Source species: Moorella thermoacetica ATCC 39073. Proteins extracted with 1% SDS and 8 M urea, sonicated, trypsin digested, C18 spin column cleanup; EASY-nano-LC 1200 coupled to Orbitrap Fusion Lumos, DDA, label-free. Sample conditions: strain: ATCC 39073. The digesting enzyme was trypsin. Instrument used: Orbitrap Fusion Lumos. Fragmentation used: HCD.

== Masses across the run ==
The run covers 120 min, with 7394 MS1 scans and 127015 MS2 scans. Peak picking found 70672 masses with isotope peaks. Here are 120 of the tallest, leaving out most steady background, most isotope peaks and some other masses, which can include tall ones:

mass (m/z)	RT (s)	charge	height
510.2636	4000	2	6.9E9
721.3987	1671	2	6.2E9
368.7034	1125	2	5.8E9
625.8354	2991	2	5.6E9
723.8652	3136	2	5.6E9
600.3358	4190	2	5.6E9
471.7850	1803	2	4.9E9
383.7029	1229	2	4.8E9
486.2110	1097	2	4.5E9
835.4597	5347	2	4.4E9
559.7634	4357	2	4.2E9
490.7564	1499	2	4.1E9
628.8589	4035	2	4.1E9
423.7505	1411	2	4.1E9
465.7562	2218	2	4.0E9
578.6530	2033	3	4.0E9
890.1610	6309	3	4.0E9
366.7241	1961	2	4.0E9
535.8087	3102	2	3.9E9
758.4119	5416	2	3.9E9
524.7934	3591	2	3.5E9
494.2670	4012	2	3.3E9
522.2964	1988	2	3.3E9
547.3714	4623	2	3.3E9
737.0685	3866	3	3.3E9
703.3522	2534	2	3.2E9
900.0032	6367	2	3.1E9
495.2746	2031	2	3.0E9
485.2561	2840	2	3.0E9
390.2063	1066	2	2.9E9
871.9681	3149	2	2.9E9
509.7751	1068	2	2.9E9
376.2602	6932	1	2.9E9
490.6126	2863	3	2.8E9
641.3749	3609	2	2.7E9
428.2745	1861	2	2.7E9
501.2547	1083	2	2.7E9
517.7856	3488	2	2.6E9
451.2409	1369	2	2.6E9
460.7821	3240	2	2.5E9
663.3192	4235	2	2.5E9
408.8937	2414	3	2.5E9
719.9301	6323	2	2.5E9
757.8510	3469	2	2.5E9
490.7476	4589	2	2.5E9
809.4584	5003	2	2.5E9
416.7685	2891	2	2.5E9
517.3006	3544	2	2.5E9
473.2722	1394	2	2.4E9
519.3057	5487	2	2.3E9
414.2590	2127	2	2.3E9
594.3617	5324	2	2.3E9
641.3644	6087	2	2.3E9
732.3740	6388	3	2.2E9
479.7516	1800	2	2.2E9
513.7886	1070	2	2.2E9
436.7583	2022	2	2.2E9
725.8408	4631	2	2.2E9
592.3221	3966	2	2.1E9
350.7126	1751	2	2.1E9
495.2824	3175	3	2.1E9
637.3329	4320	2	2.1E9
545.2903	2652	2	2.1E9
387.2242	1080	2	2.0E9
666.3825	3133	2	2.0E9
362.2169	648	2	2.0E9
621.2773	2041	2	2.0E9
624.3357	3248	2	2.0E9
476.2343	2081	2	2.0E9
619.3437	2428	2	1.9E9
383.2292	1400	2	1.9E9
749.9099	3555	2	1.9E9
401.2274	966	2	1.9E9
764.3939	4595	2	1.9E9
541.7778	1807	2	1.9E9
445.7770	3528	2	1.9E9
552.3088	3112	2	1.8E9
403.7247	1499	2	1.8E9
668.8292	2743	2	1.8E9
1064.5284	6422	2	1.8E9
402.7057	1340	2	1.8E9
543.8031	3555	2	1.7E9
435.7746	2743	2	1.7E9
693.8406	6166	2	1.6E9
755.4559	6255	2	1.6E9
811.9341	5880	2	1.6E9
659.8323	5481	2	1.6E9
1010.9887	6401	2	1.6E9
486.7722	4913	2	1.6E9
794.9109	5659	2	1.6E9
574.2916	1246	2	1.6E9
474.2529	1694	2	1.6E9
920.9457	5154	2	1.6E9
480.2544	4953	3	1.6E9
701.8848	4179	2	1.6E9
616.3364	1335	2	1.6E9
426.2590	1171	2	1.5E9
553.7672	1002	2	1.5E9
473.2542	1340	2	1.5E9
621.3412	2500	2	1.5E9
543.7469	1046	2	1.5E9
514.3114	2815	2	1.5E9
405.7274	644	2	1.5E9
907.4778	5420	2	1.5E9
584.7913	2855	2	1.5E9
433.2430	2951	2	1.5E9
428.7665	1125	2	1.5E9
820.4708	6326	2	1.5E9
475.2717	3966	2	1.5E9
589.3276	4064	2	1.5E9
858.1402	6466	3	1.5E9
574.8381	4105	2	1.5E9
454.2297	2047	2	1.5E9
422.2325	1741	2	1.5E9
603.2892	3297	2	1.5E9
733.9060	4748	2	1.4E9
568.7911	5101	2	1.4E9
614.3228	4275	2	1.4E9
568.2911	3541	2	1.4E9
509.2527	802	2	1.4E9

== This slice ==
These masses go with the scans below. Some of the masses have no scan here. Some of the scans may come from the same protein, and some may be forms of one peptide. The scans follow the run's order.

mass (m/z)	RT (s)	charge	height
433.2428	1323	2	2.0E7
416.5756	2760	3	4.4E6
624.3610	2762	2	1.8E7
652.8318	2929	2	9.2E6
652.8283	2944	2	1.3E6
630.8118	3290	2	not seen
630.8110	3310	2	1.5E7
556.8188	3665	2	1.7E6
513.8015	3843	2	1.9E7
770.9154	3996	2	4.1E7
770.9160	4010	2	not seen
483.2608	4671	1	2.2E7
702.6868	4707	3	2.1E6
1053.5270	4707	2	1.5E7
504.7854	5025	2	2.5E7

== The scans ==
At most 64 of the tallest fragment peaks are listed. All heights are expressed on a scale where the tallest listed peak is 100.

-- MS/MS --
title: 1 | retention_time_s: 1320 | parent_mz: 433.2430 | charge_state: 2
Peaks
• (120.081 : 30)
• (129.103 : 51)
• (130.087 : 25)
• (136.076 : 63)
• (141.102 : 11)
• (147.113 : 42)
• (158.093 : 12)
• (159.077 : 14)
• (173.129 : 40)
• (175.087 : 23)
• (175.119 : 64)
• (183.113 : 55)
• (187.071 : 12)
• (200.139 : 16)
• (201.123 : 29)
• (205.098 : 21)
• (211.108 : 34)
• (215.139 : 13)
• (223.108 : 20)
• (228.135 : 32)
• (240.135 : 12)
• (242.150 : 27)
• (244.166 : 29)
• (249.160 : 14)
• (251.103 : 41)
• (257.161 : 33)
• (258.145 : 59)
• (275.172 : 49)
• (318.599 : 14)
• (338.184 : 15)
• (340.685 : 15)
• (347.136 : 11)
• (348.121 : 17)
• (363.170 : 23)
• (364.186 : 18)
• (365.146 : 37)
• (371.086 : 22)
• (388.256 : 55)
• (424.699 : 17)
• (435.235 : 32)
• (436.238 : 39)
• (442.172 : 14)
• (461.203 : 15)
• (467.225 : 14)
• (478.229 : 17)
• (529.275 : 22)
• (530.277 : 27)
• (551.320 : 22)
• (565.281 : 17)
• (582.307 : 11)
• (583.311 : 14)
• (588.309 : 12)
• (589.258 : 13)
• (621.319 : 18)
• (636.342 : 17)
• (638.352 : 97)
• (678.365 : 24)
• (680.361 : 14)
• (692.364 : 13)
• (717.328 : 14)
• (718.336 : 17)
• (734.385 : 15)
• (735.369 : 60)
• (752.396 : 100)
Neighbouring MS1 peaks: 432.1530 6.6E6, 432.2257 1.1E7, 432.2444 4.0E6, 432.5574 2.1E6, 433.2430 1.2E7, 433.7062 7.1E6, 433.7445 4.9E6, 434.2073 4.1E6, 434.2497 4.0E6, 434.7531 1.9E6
Potential peptides:
#1 LNSYLQK (confidence 99%)
Fragment ions: 129.103 [y1-H2O] | 130.087 [y1-NH3] | 136.076 [immonium Y] | 147.113 [y1] | 200.139 [a2] | 211.108 [b2-NH3] | 223.108 [internal-SY-CO] | 228.135 [b2] | 242.150 [internal-LQ] | 251.103 [internal-SY] | 257.161 [y2-H2O] | 258.145 [y2-NH3] | 275.172 [y2] | 347.136 [internal-NSY-H2O] | 364.186 [internal-SYL] | 365.146 [internal-NSY] | 388.256 [y3] | 461.203 [b4-NH3] | 478.229 [b4] | 551.320 [y4] | 621.319 [y5-NH3] | 638.352 [y5] | 734.385 [y6-H2O] | 735.369 [y6-NH3] | 752.396 [y6]

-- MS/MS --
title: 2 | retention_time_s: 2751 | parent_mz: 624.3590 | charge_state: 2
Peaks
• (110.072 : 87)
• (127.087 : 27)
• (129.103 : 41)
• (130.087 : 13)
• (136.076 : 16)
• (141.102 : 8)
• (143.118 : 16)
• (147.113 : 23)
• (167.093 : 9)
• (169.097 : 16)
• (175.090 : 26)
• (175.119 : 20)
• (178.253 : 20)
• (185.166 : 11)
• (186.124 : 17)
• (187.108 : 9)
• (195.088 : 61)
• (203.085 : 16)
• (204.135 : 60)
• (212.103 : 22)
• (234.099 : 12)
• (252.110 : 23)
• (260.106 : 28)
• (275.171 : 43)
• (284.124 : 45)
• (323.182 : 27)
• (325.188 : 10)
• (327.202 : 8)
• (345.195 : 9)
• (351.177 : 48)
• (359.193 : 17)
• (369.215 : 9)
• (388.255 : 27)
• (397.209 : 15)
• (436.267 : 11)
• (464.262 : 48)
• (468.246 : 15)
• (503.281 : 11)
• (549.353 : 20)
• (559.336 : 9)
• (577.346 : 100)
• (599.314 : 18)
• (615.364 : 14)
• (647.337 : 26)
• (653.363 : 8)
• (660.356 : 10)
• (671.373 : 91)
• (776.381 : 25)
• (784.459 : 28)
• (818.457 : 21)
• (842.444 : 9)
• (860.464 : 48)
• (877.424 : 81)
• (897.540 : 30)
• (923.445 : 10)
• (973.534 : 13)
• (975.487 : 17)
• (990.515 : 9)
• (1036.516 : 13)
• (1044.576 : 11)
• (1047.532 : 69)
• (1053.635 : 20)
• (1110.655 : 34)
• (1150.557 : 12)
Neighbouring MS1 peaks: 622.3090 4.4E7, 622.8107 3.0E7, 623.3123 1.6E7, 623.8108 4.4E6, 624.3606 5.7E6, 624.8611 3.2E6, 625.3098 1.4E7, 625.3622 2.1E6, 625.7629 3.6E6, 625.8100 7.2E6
Potential peptides:
#1 HGGVLLPADLAGK (confidence 99%)
Fragment ions: 110.072 [immonium H] | 129.103 [y1-H2O] | 130.087 [y1-NH3] | 141.102 [internal-PA-CO] | 147.113 [y1] | 167.093 [a2] | 169.097 [internal-PA] | 186.124 [y2-H2O] | 187.108 [y2-NH3] | 195.088 [b2] | 204.135 [y2] | 234.099 [b3-H2O] | 252.110 [b3] | 275.171 [y3] | 284.124 [internal-PAD] | 323.182 [a4] | 327.202 [internal-GGVL] | 351.177 [b4] | 388.255 [y4] | 397.209 [internal-LPAD] | 436.267 [a5] | 464.262 [b5] | 468.246 [internal-PADLA] | 503.281 [y5] | 549.353 [a6] | 559.336 [b6-H2O] | 577.346 [b6] | 653.363 [y7-H2O] | 671.373 [y7] | 784.459 [y8] | 842.444 [b9-H2O] | 860.464 [b9] | 897.540 [y9] | 1044.576 [b11] | 1053.635 [y11] | 1110.655 [y12]

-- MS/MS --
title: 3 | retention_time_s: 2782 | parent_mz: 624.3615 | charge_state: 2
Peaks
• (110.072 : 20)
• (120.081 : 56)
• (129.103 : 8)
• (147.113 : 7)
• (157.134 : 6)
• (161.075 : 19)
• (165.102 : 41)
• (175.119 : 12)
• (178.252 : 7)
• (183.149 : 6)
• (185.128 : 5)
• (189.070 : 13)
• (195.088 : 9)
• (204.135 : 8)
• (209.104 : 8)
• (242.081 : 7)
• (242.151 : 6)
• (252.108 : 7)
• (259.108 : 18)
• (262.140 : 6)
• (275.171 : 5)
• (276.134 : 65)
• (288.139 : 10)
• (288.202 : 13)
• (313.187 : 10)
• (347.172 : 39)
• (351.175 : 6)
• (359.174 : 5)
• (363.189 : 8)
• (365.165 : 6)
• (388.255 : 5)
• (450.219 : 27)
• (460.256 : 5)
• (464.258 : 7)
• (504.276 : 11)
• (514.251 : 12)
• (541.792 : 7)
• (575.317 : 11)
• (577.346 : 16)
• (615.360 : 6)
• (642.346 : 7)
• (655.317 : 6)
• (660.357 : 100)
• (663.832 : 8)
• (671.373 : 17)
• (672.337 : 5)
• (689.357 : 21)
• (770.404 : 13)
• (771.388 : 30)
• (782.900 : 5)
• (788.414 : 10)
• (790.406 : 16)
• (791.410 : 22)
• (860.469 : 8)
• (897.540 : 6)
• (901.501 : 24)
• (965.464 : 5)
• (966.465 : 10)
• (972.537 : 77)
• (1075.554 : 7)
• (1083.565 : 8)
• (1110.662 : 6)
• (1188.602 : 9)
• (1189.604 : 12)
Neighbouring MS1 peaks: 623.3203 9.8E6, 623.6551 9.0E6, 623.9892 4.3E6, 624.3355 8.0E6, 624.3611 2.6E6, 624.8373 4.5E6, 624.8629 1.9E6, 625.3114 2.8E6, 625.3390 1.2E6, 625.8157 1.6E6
The same precursor as scan 2. Shared peaks include scan 2's b9, y1, y2, y3, y4, y7, y9 and y12.
Potential peptides:
#1 HGGVLLPADLAGK (confidence 90%)
Fragment ions: 110.072 [immonium H] | 129.103 [y1-H2O] | 147.113 [y1] | 195.088 [b2] | 204.135 [y2] | 252.108 [b3] | 275.171 [y3] | 351.175 [b4] | 388.255 [y4] | 464.258 [b5] | 577.346 [b6] | 615.360 [prec-H2O++] | 671.373 [y7] | 860.469 [b9] | 897.540 [y9] | 1110.662 [y12]
Likely co-fragmented peptide: GMVAIAHNGNLTNASELR [z=3] - 175.119 [y1] | 189.070 [b2] | 288.139 [b3] | 288.202 [y2] | 359.174 [b4] | 504.276 [y4] | 575.317 [y5] | 689.357 [y6] | 790.406 [y7] | 965.464 [b10] | 1188.602 [y11]

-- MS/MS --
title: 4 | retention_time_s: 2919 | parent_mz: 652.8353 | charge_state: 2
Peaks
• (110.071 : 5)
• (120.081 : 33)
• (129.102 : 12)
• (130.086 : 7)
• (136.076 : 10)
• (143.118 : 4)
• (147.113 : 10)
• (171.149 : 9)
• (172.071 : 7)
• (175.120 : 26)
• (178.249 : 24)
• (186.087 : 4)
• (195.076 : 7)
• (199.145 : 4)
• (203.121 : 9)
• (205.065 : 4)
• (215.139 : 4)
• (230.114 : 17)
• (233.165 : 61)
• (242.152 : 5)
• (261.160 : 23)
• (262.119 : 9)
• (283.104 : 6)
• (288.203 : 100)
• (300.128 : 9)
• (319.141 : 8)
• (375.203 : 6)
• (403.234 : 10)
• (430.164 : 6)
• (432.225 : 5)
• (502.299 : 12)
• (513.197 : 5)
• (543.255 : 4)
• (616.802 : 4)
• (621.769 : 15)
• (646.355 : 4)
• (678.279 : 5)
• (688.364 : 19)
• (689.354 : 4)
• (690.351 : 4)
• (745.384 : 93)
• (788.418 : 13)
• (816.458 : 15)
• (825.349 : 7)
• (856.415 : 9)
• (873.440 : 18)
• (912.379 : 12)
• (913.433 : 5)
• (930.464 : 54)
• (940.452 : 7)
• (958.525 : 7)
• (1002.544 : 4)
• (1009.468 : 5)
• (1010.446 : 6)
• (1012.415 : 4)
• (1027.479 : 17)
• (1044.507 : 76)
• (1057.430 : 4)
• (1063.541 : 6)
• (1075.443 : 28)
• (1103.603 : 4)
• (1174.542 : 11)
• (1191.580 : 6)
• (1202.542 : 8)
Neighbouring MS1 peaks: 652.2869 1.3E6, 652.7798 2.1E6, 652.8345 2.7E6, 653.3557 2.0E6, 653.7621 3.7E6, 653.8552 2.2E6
Potential peptides:
#1 LFNGQGGEVDIR (confidence 99%)
Fragment ions: 120.081 [immonium F] | 172.071 [internal-NG] | 175.120 [y1] | 186.087 [internal-GQ] | 233.165 [a2] | 261.160 [b2] | 262.119 [internal-FN] | 288.203 [y2] | 300.128 [internal-NGQ] | 319.141 [internal-FNG] | 375.203 [b3] | 403.234 [y3] | 432.225 [b4] | 502.299 [y4] | 543.255 [b5-NH3] | 688.364 [y6] | 745.384 [y7] | 856.415 [y8-NH3] | 873.440 [y8] | 913.433 [y9-NH3] | 930.464 [y9] | 1027.479 [y10-NH3] | 1044.507 [y10] | 1174.542 [y11-NH3] | 1191.580 [y11]

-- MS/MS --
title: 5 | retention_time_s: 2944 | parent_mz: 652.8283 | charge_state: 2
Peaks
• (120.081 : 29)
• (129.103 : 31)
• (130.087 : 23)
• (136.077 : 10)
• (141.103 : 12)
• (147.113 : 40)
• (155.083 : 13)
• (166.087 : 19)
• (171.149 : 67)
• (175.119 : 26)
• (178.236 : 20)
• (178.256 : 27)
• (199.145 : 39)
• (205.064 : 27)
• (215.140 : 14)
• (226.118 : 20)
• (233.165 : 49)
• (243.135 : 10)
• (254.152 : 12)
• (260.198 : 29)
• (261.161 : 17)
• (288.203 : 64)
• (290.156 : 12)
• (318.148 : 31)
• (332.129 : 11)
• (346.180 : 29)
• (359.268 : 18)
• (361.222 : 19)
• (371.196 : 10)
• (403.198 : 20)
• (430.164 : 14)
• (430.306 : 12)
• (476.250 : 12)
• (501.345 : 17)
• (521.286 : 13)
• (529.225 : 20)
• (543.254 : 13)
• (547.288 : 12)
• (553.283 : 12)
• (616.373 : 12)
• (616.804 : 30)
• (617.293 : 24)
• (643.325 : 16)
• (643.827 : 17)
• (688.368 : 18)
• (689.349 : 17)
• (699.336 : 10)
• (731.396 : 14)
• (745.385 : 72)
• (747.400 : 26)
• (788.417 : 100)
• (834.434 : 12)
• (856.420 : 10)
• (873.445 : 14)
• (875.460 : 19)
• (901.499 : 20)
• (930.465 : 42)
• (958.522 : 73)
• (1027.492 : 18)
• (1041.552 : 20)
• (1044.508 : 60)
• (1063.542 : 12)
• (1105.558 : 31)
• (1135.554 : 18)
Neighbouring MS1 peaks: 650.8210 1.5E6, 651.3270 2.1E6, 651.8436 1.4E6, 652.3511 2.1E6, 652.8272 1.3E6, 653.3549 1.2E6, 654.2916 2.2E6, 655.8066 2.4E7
Same precursor as scan 4 and at about the same time. Shared peaks include that scan's b2, y1, y2, y6, y7, y8, y9 and y10.
Potential peptides:
#1 LFNGQGGEVDIR (confidence 90%)
Fragment ions: 120.081 [immonium F] | 175.119 [y1] | 233.165 [a2] | 261.161 [b2] | 288.203 [y2] | 543.254 [b5-NH3] | 643.827 [prec-H2O++] | 688.368 [y6] | 745.385 [y7] | 856.420 [y8-NH3] | 873.445 [y8] | 930.465 [y9] | 1027.492 [y10-NH3] | 1044.508 [y10]
Likely co-fragmented peptide: VVM[Oxidation]GIGDDAAVLK [z=2] - 147.113 [y1] | 199.145 [b2] | 260.198 [y2] | 346.180 [b3] | 359.268 [y3] | 430.306 [y4] | 731.396 [y7] | 788.417 [y8] | 901.499 [y9] | 958.522 [y10] | 1105.558 [y11]

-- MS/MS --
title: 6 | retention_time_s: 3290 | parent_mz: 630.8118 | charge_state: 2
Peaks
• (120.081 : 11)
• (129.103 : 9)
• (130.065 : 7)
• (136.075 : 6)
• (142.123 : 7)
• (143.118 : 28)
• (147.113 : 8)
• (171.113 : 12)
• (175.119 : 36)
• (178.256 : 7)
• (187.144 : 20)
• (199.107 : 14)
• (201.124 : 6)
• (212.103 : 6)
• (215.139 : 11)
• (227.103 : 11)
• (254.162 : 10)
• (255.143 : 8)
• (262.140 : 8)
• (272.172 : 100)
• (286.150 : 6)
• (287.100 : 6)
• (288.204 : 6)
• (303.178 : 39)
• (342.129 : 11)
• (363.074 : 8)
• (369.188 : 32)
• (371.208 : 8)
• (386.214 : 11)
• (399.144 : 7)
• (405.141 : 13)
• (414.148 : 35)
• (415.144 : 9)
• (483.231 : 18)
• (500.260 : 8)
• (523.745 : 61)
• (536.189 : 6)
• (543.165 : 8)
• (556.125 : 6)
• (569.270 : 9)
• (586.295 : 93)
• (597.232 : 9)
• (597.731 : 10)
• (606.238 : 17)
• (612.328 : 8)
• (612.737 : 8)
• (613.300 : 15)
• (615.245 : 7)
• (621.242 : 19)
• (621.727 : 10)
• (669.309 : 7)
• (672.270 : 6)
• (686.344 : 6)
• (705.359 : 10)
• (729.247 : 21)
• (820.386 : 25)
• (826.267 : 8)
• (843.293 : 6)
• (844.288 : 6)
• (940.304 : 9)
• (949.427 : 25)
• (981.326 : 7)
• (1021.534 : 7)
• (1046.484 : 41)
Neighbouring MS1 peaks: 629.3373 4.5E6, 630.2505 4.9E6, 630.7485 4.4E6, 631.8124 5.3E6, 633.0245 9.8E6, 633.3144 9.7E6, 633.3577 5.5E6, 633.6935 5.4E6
Potential peptides:
#1 ITPEDMAQLDK (confidence 99%)
Fragment ions: 129.103 [y1-H2O] | 147.113 [y1] | 187.144 [a2] | 215.139 [b2] | 262.140 [y2] | 342.129 [internal-PED] | 523.745 [y9++] | 672.270 [internal-PEDMAQ] | 705.359 [y6] | 820.386 [y7] | 949.427 [y8] | 1046.484 [y9]

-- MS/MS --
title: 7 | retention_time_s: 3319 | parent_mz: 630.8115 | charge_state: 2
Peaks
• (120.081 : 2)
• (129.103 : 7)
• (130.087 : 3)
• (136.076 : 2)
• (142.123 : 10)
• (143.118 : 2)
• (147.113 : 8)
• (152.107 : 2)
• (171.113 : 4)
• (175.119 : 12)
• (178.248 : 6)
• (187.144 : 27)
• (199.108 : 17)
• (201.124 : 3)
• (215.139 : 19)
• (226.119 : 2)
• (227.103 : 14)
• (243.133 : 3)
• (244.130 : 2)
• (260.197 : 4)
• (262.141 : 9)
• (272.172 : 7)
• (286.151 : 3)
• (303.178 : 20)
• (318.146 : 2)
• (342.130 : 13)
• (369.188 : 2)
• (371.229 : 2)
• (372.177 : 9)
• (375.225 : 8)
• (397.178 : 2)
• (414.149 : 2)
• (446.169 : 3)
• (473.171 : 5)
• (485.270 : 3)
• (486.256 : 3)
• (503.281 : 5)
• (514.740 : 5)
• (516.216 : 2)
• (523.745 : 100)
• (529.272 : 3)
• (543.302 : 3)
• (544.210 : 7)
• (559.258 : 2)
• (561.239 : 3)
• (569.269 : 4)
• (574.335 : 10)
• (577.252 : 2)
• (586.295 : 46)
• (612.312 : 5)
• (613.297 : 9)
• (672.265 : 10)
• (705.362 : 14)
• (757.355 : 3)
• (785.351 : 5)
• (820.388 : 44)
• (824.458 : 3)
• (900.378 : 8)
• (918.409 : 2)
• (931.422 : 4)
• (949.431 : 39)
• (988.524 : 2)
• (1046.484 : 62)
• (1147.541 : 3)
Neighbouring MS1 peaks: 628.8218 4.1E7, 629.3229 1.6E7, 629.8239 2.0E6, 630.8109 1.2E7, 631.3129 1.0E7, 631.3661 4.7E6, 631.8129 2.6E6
Same precursor as scan 6 and at about the same time. Recurring here: scan 6's b2, y1, y2, y6, y7, y8, y9 and y9++.
Potential peptides:
#1 ITPEDMAQLDK (confidence 99%)
Fragment ions: 129.103 [y1-H2O] | 130.087 [y1-NH3] | 147.113 [y1] | 171.113 [internal-TP-CO] | 187.144 [a2] | 199.108 [internal-TP] | 215.139 [b2] | 227.103 [internal-PE] | 244.130 [y2-H2O] | 262.141 [y2] | 342.130 [internal-PED] | 375.225 [y3] | 446.169 [internal-DMAQ] | 473.171 [internal-PEDM] | 485.270 [y4-H2O] | 486.256 [y4-NH3] | 503.281 [y4] | 514.740 [y9-H2O++] | 523.745 [y9++] | 544.210 [internal-PEDMA] | 672.265 [internal-PEDMAQ] | 705.362 [y6] | 820.388 [y7] | 931.422 [y8-H2O] | 949.431 [y8] | 1046.484 [y9] | 1147.541 [y10]

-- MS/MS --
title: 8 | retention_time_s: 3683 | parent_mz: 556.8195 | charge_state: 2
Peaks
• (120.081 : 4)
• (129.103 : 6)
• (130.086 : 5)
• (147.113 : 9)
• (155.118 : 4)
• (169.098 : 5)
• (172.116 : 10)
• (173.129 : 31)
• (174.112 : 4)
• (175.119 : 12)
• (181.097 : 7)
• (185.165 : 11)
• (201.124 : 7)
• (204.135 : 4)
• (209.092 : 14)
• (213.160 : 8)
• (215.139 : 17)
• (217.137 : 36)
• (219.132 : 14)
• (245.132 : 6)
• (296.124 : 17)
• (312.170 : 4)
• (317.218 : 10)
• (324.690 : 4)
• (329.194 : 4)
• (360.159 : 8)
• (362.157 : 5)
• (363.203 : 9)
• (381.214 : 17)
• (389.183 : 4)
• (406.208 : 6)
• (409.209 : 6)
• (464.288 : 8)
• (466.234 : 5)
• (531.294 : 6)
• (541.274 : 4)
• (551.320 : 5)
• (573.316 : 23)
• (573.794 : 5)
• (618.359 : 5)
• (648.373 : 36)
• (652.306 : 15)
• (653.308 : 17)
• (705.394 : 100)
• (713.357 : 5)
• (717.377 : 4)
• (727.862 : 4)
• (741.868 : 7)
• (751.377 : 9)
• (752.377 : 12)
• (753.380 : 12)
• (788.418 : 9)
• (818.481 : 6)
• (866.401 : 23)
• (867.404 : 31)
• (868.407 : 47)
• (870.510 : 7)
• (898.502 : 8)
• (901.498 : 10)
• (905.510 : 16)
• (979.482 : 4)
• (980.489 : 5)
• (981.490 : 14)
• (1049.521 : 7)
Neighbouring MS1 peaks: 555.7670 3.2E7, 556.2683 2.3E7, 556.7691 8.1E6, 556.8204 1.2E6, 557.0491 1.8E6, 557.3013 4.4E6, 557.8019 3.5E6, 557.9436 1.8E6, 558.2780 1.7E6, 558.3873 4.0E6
Potential peptides: no reliable match

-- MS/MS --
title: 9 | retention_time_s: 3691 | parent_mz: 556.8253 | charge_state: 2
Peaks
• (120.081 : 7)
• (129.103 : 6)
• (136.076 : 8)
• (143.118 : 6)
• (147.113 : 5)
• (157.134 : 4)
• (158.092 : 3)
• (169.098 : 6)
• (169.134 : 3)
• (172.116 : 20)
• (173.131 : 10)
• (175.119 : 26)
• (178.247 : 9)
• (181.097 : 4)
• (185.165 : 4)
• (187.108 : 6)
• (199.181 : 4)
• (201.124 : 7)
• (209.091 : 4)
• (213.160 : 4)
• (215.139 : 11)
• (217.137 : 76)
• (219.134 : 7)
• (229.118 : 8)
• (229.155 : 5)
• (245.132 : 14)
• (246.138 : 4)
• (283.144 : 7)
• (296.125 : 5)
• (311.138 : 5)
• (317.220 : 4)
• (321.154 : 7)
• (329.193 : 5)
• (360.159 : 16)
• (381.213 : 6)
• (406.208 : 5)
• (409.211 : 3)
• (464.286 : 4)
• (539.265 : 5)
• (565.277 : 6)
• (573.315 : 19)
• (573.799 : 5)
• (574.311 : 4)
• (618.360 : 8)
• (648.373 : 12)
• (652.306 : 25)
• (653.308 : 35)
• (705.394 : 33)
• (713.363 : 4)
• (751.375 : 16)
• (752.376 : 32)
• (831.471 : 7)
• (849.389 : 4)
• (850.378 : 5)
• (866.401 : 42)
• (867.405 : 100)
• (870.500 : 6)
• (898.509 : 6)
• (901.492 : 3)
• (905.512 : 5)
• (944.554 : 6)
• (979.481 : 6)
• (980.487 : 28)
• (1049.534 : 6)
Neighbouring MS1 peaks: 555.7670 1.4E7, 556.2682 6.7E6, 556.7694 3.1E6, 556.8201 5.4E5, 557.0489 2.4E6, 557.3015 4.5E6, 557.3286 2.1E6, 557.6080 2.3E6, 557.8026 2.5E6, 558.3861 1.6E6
Potential peptides:
#1 PAINVGLSVSR (confidence 25%)
Fragment ions: 158.092 [y1-NH3] | 169.098 [b2] | 175.119 [y1] | 618.360 [y6] | 648.373 [b7-NH3] | 831.471 [y8] | 944.554 [y9]

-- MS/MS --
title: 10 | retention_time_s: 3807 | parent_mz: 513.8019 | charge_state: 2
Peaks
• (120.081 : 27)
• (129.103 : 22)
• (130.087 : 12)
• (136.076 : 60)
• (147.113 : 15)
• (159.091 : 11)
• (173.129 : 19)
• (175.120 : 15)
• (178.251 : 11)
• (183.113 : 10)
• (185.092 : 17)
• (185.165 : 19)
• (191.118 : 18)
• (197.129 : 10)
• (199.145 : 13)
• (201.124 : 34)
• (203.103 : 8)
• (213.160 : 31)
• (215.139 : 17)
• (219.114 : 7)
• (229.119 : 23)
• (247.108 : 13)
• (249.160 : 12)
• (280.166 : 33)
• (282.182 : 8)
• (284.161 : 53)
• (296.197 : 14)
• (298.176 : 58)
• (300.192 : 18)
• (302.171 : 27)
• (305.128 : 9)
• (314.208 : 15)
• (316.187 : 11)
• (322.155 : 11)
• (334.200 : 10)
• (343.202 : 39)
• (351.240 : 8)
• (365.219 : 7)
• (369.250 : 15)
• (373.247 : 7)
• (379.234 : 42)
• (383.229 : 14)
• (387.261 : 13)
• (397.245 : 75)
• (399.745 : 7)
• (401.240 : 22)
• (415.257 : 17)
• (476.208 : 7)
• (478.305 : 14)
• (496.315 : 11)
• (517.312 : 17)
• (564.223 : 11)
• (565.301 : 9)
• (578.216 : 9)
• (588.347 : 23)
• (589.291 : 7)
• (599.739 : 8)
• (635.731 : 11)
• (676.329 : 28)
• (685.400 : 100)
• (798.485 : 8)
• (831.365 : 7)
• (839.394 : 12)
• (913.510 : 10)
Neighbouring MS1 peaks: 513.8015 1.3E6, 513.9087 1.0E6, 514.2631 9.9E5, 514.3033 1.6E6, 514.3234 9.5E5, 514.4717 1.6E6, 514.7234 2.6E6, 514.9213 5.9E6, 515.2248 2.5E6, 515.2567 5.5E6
Potential peptides:
#1 LDLPATLAGR (confidence 99%)
Fragment ions: 175.120 [y1] | 201.124 [a2] | 229.119 [b2] | 282.182 [internal-LPA] | 314.208 [a3] | 334.200 [y7-H2O++] | 343.202 [y7++] | 383.229 [internal-LPAT] | 399.745 [y8++] | 517.312 [y5] | 588.347 [y6] | 685.400 [y7] | 798.485 [y8] | 913.510 [y9]

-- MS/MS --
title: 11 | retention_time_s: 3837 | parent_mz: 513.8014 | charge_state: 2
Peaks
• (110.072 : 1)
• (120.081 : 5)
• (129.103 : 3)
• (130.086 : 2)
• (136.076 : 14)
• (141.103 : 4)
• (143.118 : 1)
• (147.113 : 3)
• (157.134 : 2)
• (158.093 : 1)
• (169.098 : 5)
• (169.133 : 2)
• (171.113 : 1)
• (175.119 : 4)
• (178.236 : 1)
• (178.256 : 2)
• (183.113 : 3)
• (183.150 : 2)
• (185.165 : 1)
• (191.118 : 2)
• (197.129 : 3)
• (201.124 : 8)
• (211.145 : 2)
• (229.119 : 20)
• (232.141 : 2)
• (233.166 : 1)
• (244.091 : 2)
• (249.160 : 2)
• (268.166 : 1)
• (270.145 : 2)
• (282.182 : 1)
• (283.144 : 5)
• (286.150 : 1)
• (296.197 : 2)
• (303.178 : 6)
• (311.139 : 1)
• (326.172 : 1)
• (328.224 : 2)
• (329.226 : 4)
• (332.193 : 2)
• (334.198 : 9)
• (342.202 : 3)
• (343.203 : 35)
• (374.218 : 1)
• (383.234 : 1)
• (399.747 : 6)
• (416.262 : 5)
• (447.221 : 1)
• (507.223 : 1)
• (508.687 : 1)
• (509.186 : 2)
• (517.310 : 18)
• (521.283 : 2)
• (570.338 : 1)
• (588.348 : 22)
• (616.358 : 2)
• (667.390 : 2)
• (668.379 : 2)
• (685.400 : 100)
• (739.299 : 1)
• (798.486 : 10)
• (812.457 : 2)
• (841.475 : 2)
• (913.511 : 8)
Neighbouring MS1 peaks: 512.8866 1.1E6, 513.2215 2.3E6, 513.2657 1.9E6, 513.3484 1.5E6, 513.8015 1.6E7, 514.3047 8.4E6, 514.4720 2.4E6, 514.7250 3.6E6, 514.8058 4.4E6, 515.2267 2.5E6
The same precursor as scan 10. The peaks in common include that scan's y1, y5, y6, y7, y7++, y8, y8++ and y9.
Potential peptides:
#1 LDLPATLAGR (confidence 99%)
Fragment ions: 141.103 [internal-PA-CO] | 158.093 [y1-NH3] | 169.098 [internal-PA] | 175.119 [y1] | 183.150 [internal-LP-CO] | 201.124 [a2] | 211.145 [internal-LP] | 229.119 [b2] | 232.141 [y2] | 270.145 [internal-PAT] | 282.182 [internal-LPA] | 286.150 [y3-NH3] | 303.178 [y3] | 326.172 [internal-DLP] | 334.198 [y7-H2O++] | 342.202 [b3] | 343.203 [y7++] | 399.747 [y8++] | 416.262 [y4] | 517.310 [y5] | 570.338 [y6-H2O] | 588.348 [y6] | 667.390 [y7-H2O] | 668.379 [y7-NH3] | 685.400 [y7] | 798.486 [y8] | 913.511 [y9]

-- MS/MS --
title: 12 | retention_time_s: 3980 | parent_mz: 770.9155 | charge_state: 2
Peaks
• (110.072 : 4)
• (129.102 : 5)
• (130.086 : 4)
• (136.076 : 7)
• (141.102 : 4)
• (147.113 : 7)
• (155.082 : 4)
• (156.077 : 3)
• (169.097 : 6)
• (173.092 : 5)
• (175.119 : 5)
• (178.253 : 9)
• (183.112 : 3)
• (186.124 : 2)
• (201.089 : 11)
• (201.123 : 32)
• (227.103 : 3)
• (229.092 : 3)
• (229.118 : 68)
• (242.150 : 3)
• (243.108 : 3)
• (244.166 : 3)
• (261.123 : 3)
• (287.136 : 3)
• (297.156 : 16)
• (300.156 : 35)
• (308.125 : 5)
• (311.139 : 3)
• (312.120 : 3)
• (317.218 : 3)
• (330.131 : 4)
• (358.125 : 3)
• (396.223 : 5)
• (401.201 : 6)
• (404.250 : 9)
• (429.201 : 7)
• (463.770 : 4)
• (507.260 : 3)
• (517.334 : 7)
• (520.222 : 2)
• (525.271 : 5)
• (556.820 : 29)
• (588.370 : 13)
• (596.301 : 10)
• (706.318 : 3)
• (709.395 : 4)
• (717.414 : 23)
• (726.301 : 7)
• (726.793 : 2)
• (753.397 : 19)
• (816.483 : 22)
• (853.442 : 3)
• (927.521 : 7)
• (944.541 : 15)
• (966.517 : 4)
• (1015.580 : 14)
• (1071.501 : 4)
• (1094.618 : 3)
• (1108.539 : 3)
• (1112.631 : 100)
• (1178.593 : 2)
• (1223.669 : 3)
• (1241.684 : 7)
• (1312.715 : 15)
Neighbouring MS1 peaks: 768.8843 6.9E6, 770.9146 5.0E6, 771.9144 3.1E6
Potential peptides:
#1 VEAEPAQVEALSGLK (confidence 99%)
Fragment ions: 129.102 [y1-H2O] | 130.086 [y1-NH3] | 141.102 [internal-PA-CO] | 147.113 [y1] | 169.097 [internal-PA] | 173.092 [internal-EA-CO] | 201.089 [internal-EA] | 201.123 [a2] | 227.103 [internal-EP] | 229.118 [b2] | 297.156 [internal-PAQ] | 300.156 [b3] | 312.120 [internal-EAE-H2O] | 317.218 [y3] | 330.131 [internal-EAE] | 396.223 [internal-PAQV] | 401.201 [a4] | 404.250 [y4] | 429.201 [b4] | 463.770 [y9-H2O++] | 517.334 [y5] | 525.271 [internal-PAQVE] | 556.820 [y11++] | 588.370 [y6] | 596.301 [internal-PAQVEA] | 717.414 [y7] | 816.483 [y8] | 927.521 [y9-NH3] | 944.541 [y9] | 1015.580 [y10] | 1094.618 [y11-H2O] | 1112.631 [y11] | 1223.669 [y12-H2O] | 1241.684 [y12] | 1312.715 [y13]

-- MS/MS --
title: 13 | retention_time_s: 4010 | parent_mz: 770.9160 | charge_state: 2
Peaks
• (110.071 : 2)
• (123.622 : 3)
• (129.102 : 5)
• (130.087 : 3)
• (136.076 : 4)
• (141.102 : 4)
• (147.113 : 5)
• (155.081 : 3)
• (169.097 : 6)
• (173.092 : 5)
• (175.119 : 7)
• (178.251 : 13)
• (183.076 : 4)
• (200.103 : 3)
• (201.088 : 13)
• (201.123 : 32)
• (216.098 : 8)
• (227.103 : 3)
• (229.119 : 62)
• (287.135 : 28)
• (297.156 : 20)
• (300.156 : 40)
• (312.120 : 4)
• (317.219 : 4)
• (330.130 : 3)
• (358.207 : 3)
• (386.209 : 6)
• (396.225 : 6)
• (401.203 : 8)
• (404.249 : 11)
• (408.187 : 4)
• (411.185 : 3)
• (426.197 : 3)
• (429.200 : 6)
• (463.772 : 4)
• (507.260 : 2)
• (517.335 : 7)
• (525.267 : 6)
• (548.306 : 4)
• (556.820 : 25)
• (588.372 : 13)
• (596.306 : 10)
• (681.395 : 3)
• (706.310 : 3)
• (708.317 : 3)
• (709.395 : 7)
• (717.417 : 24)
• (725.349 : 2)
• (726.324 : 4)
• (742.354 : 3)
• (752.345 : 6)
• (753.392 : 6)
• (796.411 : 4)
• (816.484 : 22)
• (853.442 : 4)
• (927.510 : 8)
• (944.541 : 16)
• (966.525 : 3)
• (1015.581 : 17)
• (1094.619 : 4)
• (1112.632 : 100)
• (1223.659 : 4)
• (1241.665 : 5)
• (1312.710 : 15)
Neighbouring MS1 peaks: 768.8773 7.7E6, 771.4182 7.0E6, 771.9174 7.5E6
The same precursor as scan 12 and at about the same time. The peaks in common include scan 12's y7, y8, y9, y10, y11, y11++, y12 and y13.
Potential peptides:
#1 VEAEPAQVEALSGLK (confidence 99%)
Fragment ions: 129.102 [y1-H2O] | 130.087 [y1-NH3] | 141.102 [internal-PA-CO] | 147.113 [y1] | 169.097 [internal-PA] | 173.092 [internal-EA-CO] | 183.076 [internal-EA-H2O] | 200.103 [internal-AQ] | 201.088 [internal-EA] | 201.123 [a2] | 227.103 [internal-EP] | 229.119 [b2] | 297.156 [internal-PAQ] | 300.156 [b3] | 312.120 [internal-EAE-H2O] | 317.219 [y3] | 330.130 [internal-EAE] | 396.225 [internal-PAQV] | 401.203 [a4] | 404.249 [y4] | 411.185 [b4-H2O] | 426.197 [internal-EPAQ] | 429.200 [b4] | 463.772 [y9-H2O++] | 517.335 [y5] | 525.267 [internal-PAQVE] | 548.306 [y11-NH3++] | 556.820 [y11++] | 588.372 [y6] | 596.306 [internal-PAQVEA] | 708.317 [b7-NH3] | 717.417 [y7] | 725.349 [b7] | 816.484 [y8] | 927.510 [y9-NH3] | 944.541 [y9] | 1015.581 [y10] | 1094.619 [y11-H2O] | 1112.632 [y11] | 1223.659 [y12-H2O] | 1241.665 [y12] | 1312.710 [y13]

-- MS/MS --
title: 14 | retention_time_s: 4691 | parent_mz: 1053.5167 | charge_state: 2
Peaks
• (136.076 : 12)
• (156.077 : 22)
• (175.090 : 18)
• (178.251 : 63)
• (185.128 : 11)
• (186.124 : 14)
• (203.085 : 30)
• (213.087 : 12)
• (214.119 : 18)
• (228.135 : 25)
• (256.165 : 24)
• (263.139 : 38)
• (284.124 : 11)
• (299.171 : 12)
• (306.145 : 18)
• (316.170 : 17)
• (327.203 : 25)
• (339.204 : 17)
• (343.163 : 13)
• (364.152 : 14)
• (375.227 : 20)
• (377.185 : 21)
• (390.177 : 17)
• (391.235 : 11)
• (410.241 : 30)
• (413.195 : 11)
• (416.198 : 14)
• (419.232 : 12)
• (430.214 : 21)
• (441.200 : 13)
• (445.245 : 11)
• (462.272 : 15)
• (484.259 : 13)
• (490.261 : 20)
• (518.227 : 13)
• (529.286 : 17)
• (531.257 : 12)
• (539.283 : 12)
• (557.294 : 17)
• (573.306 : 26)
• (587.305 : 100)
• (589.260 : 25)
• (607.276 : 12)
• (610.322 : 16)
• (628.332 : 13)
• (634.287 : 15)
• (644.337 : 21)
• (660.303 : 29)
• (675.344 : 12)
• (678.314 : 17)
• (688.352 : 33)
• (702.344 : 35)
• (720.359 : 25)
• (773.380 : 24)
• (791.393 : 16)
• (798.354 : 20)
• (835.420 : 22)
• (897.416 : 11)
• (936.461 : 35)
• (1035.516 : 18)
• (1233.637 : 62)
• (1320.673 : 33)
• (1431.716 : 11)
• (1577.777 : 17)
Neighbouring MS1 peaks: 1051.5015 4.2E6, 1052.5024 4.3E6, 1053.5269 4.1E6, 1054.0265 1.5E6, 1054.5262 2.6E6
Potential peptides:
#1 MAINVEQSPTVTFTPDVEK (confidence 90%)
Fragment ions: 175.090 [a2] | 203.085 [b2] | 299.171 [internal-AIN] | 316.170 [b3] | 327.203 [internal-INV] | 343.163 [internal-NVE] | 375.227 [y3] | 430.214 [b4] | 441.200 [internal-PDVE] | 529.286 [b5] | 587.305 [y5] | 688.352 [y6] | 835.420 [y7] | 936.461 [y8] | 1233.637 [y11] | 1320.673 [y12] | 1431.716 [y13-NH3] | 1577.777 [y14]

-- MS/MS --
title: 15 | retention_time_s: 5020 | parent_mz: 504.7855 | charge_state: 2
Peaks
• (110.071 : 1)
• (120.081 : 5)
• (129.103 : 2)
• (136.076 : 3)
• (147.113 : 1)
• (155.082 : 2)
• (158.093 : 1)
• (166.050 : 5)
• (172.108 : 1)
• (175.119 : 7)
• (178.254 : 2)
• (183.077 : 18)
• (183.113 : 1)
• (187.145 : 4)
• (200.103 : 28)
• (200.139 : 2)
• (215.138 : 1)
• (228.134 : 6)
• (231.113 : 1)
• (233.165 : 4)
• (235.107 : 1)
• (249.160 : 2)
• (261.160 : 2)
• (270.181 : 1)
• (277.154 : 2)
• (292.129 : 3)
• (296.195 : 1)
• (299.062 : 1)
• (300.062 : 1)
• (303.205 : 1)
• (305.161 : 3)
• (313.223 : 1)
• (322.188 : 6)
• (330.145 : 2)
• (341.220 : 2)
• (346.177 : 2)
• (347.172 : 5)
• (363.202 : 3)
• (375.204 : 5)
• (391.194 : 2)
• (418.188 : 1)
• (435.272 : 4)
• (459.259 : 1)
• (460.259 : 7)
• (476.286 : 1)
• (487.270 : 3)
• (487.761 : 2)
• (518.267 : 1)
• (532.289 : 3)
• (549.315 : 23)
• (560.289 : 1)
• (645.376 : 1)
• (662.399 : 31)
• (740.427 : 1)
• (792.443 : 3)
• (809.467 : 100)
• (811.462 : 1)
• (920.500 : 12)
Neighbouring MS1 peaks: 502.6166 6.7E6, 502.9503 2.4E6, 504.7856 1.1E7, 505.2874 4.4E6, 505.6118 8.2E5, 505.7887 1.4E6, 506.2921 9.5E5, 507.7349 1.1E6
Potential peptides:
#1 AQFLNIFR (confidence 99%)
Fragment ions: 120.081 [immonium F] | 158.093 [y1-NH3] | 172.108 [a2] | 175.119 [y1] | 183.077 [b2-NH3] | 200.103 [b2] | 200.139 [internal-LN-CO] | 228.134 [internal-LN] | 233.165 [internal-FL-CO] | 261.160 [internal-FL] | 305.161 [y2-NH3] | 322.188 [y2] | 330.145 [b3-NH3] | 341.220 [internal-LNI] | 347.172 [b3] | 375.204 [internal-FLN] | 435.272 [y3] | 460.259 [b4] | 532.289 [y4-NH3] | 549.315 [y4] | 645.376 [y5-NH3] | 662.399 [y5] | 792.443 [y6-NH3] | 809.467 [y6] | 920.500 [y7-NH3]

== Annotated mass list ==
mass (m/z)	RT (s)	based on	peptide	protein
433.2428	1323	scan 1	LNSYLQK	Anti-sigma-W factor RsiW (Q2RJW5)
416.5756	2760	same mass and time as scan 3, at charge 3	HGGVLLPADLAGK	Anti-sigma-W factor RsiW (Q2RJW5)
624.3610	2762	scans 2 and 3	HGGVLLPADLAGK	Anti-sigma-W factor RsiW (Q2RJW5)
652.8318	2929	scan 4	LFNGQGGEVDIR	Anti-sigma-W factor RsiW (Q2RJW5)
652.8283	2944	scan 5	LFNGQGGEVDIR	Anti-sigma-W factor RsiW (Q2RJW5)
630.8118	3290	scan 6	ITPEDMAQLDK	Anti-sigma-W factor RsiW (Q2RJW5)
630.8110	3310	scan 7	ITPEDMAQLDK	Anti-sigma-W factor RsiW (Q2RJW5)
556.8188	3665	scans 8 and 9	PAINVGLSVSR (only a guess)	-
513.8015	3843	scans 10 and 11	LDLPATLAGR	Anti-sigma-W factor RsiW (Q2RJW5)
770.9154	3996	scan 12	VEAEPAQVEALSGLK	Anti-sigma-W factor RsiW (Q2RJW5)
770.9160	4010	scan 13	VEAEPAQVEALSGLK	Anti-sigma-W factor RsiW (Q2RJW5)
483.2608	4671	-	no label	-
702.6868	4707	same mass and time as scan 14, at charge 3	MAINVEQSPTVTFTPDVEK	Anti-sigma-W factor RsiW (Q2RJW5)
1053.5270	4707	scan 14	MAINVEQSPTVTFTPDVEK	Anti-sigma-W factor RsiW (Q2RJW5)
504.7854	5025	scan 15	AQFLNIFR	Anti-sigma-W factor RsiW (Q2RJW5)

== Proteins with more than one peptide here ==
- Scans 1, 2, 3, 4, 5, 6, 7, 10, 11, 12, 13, 14 and 15: 8 peptides of Anti-sigma-W factor RsiW (Moth_0959, Q2RJW5). These scans cover residues 121-128, 137-159, 174-198 and 201-239 of its 382 residues.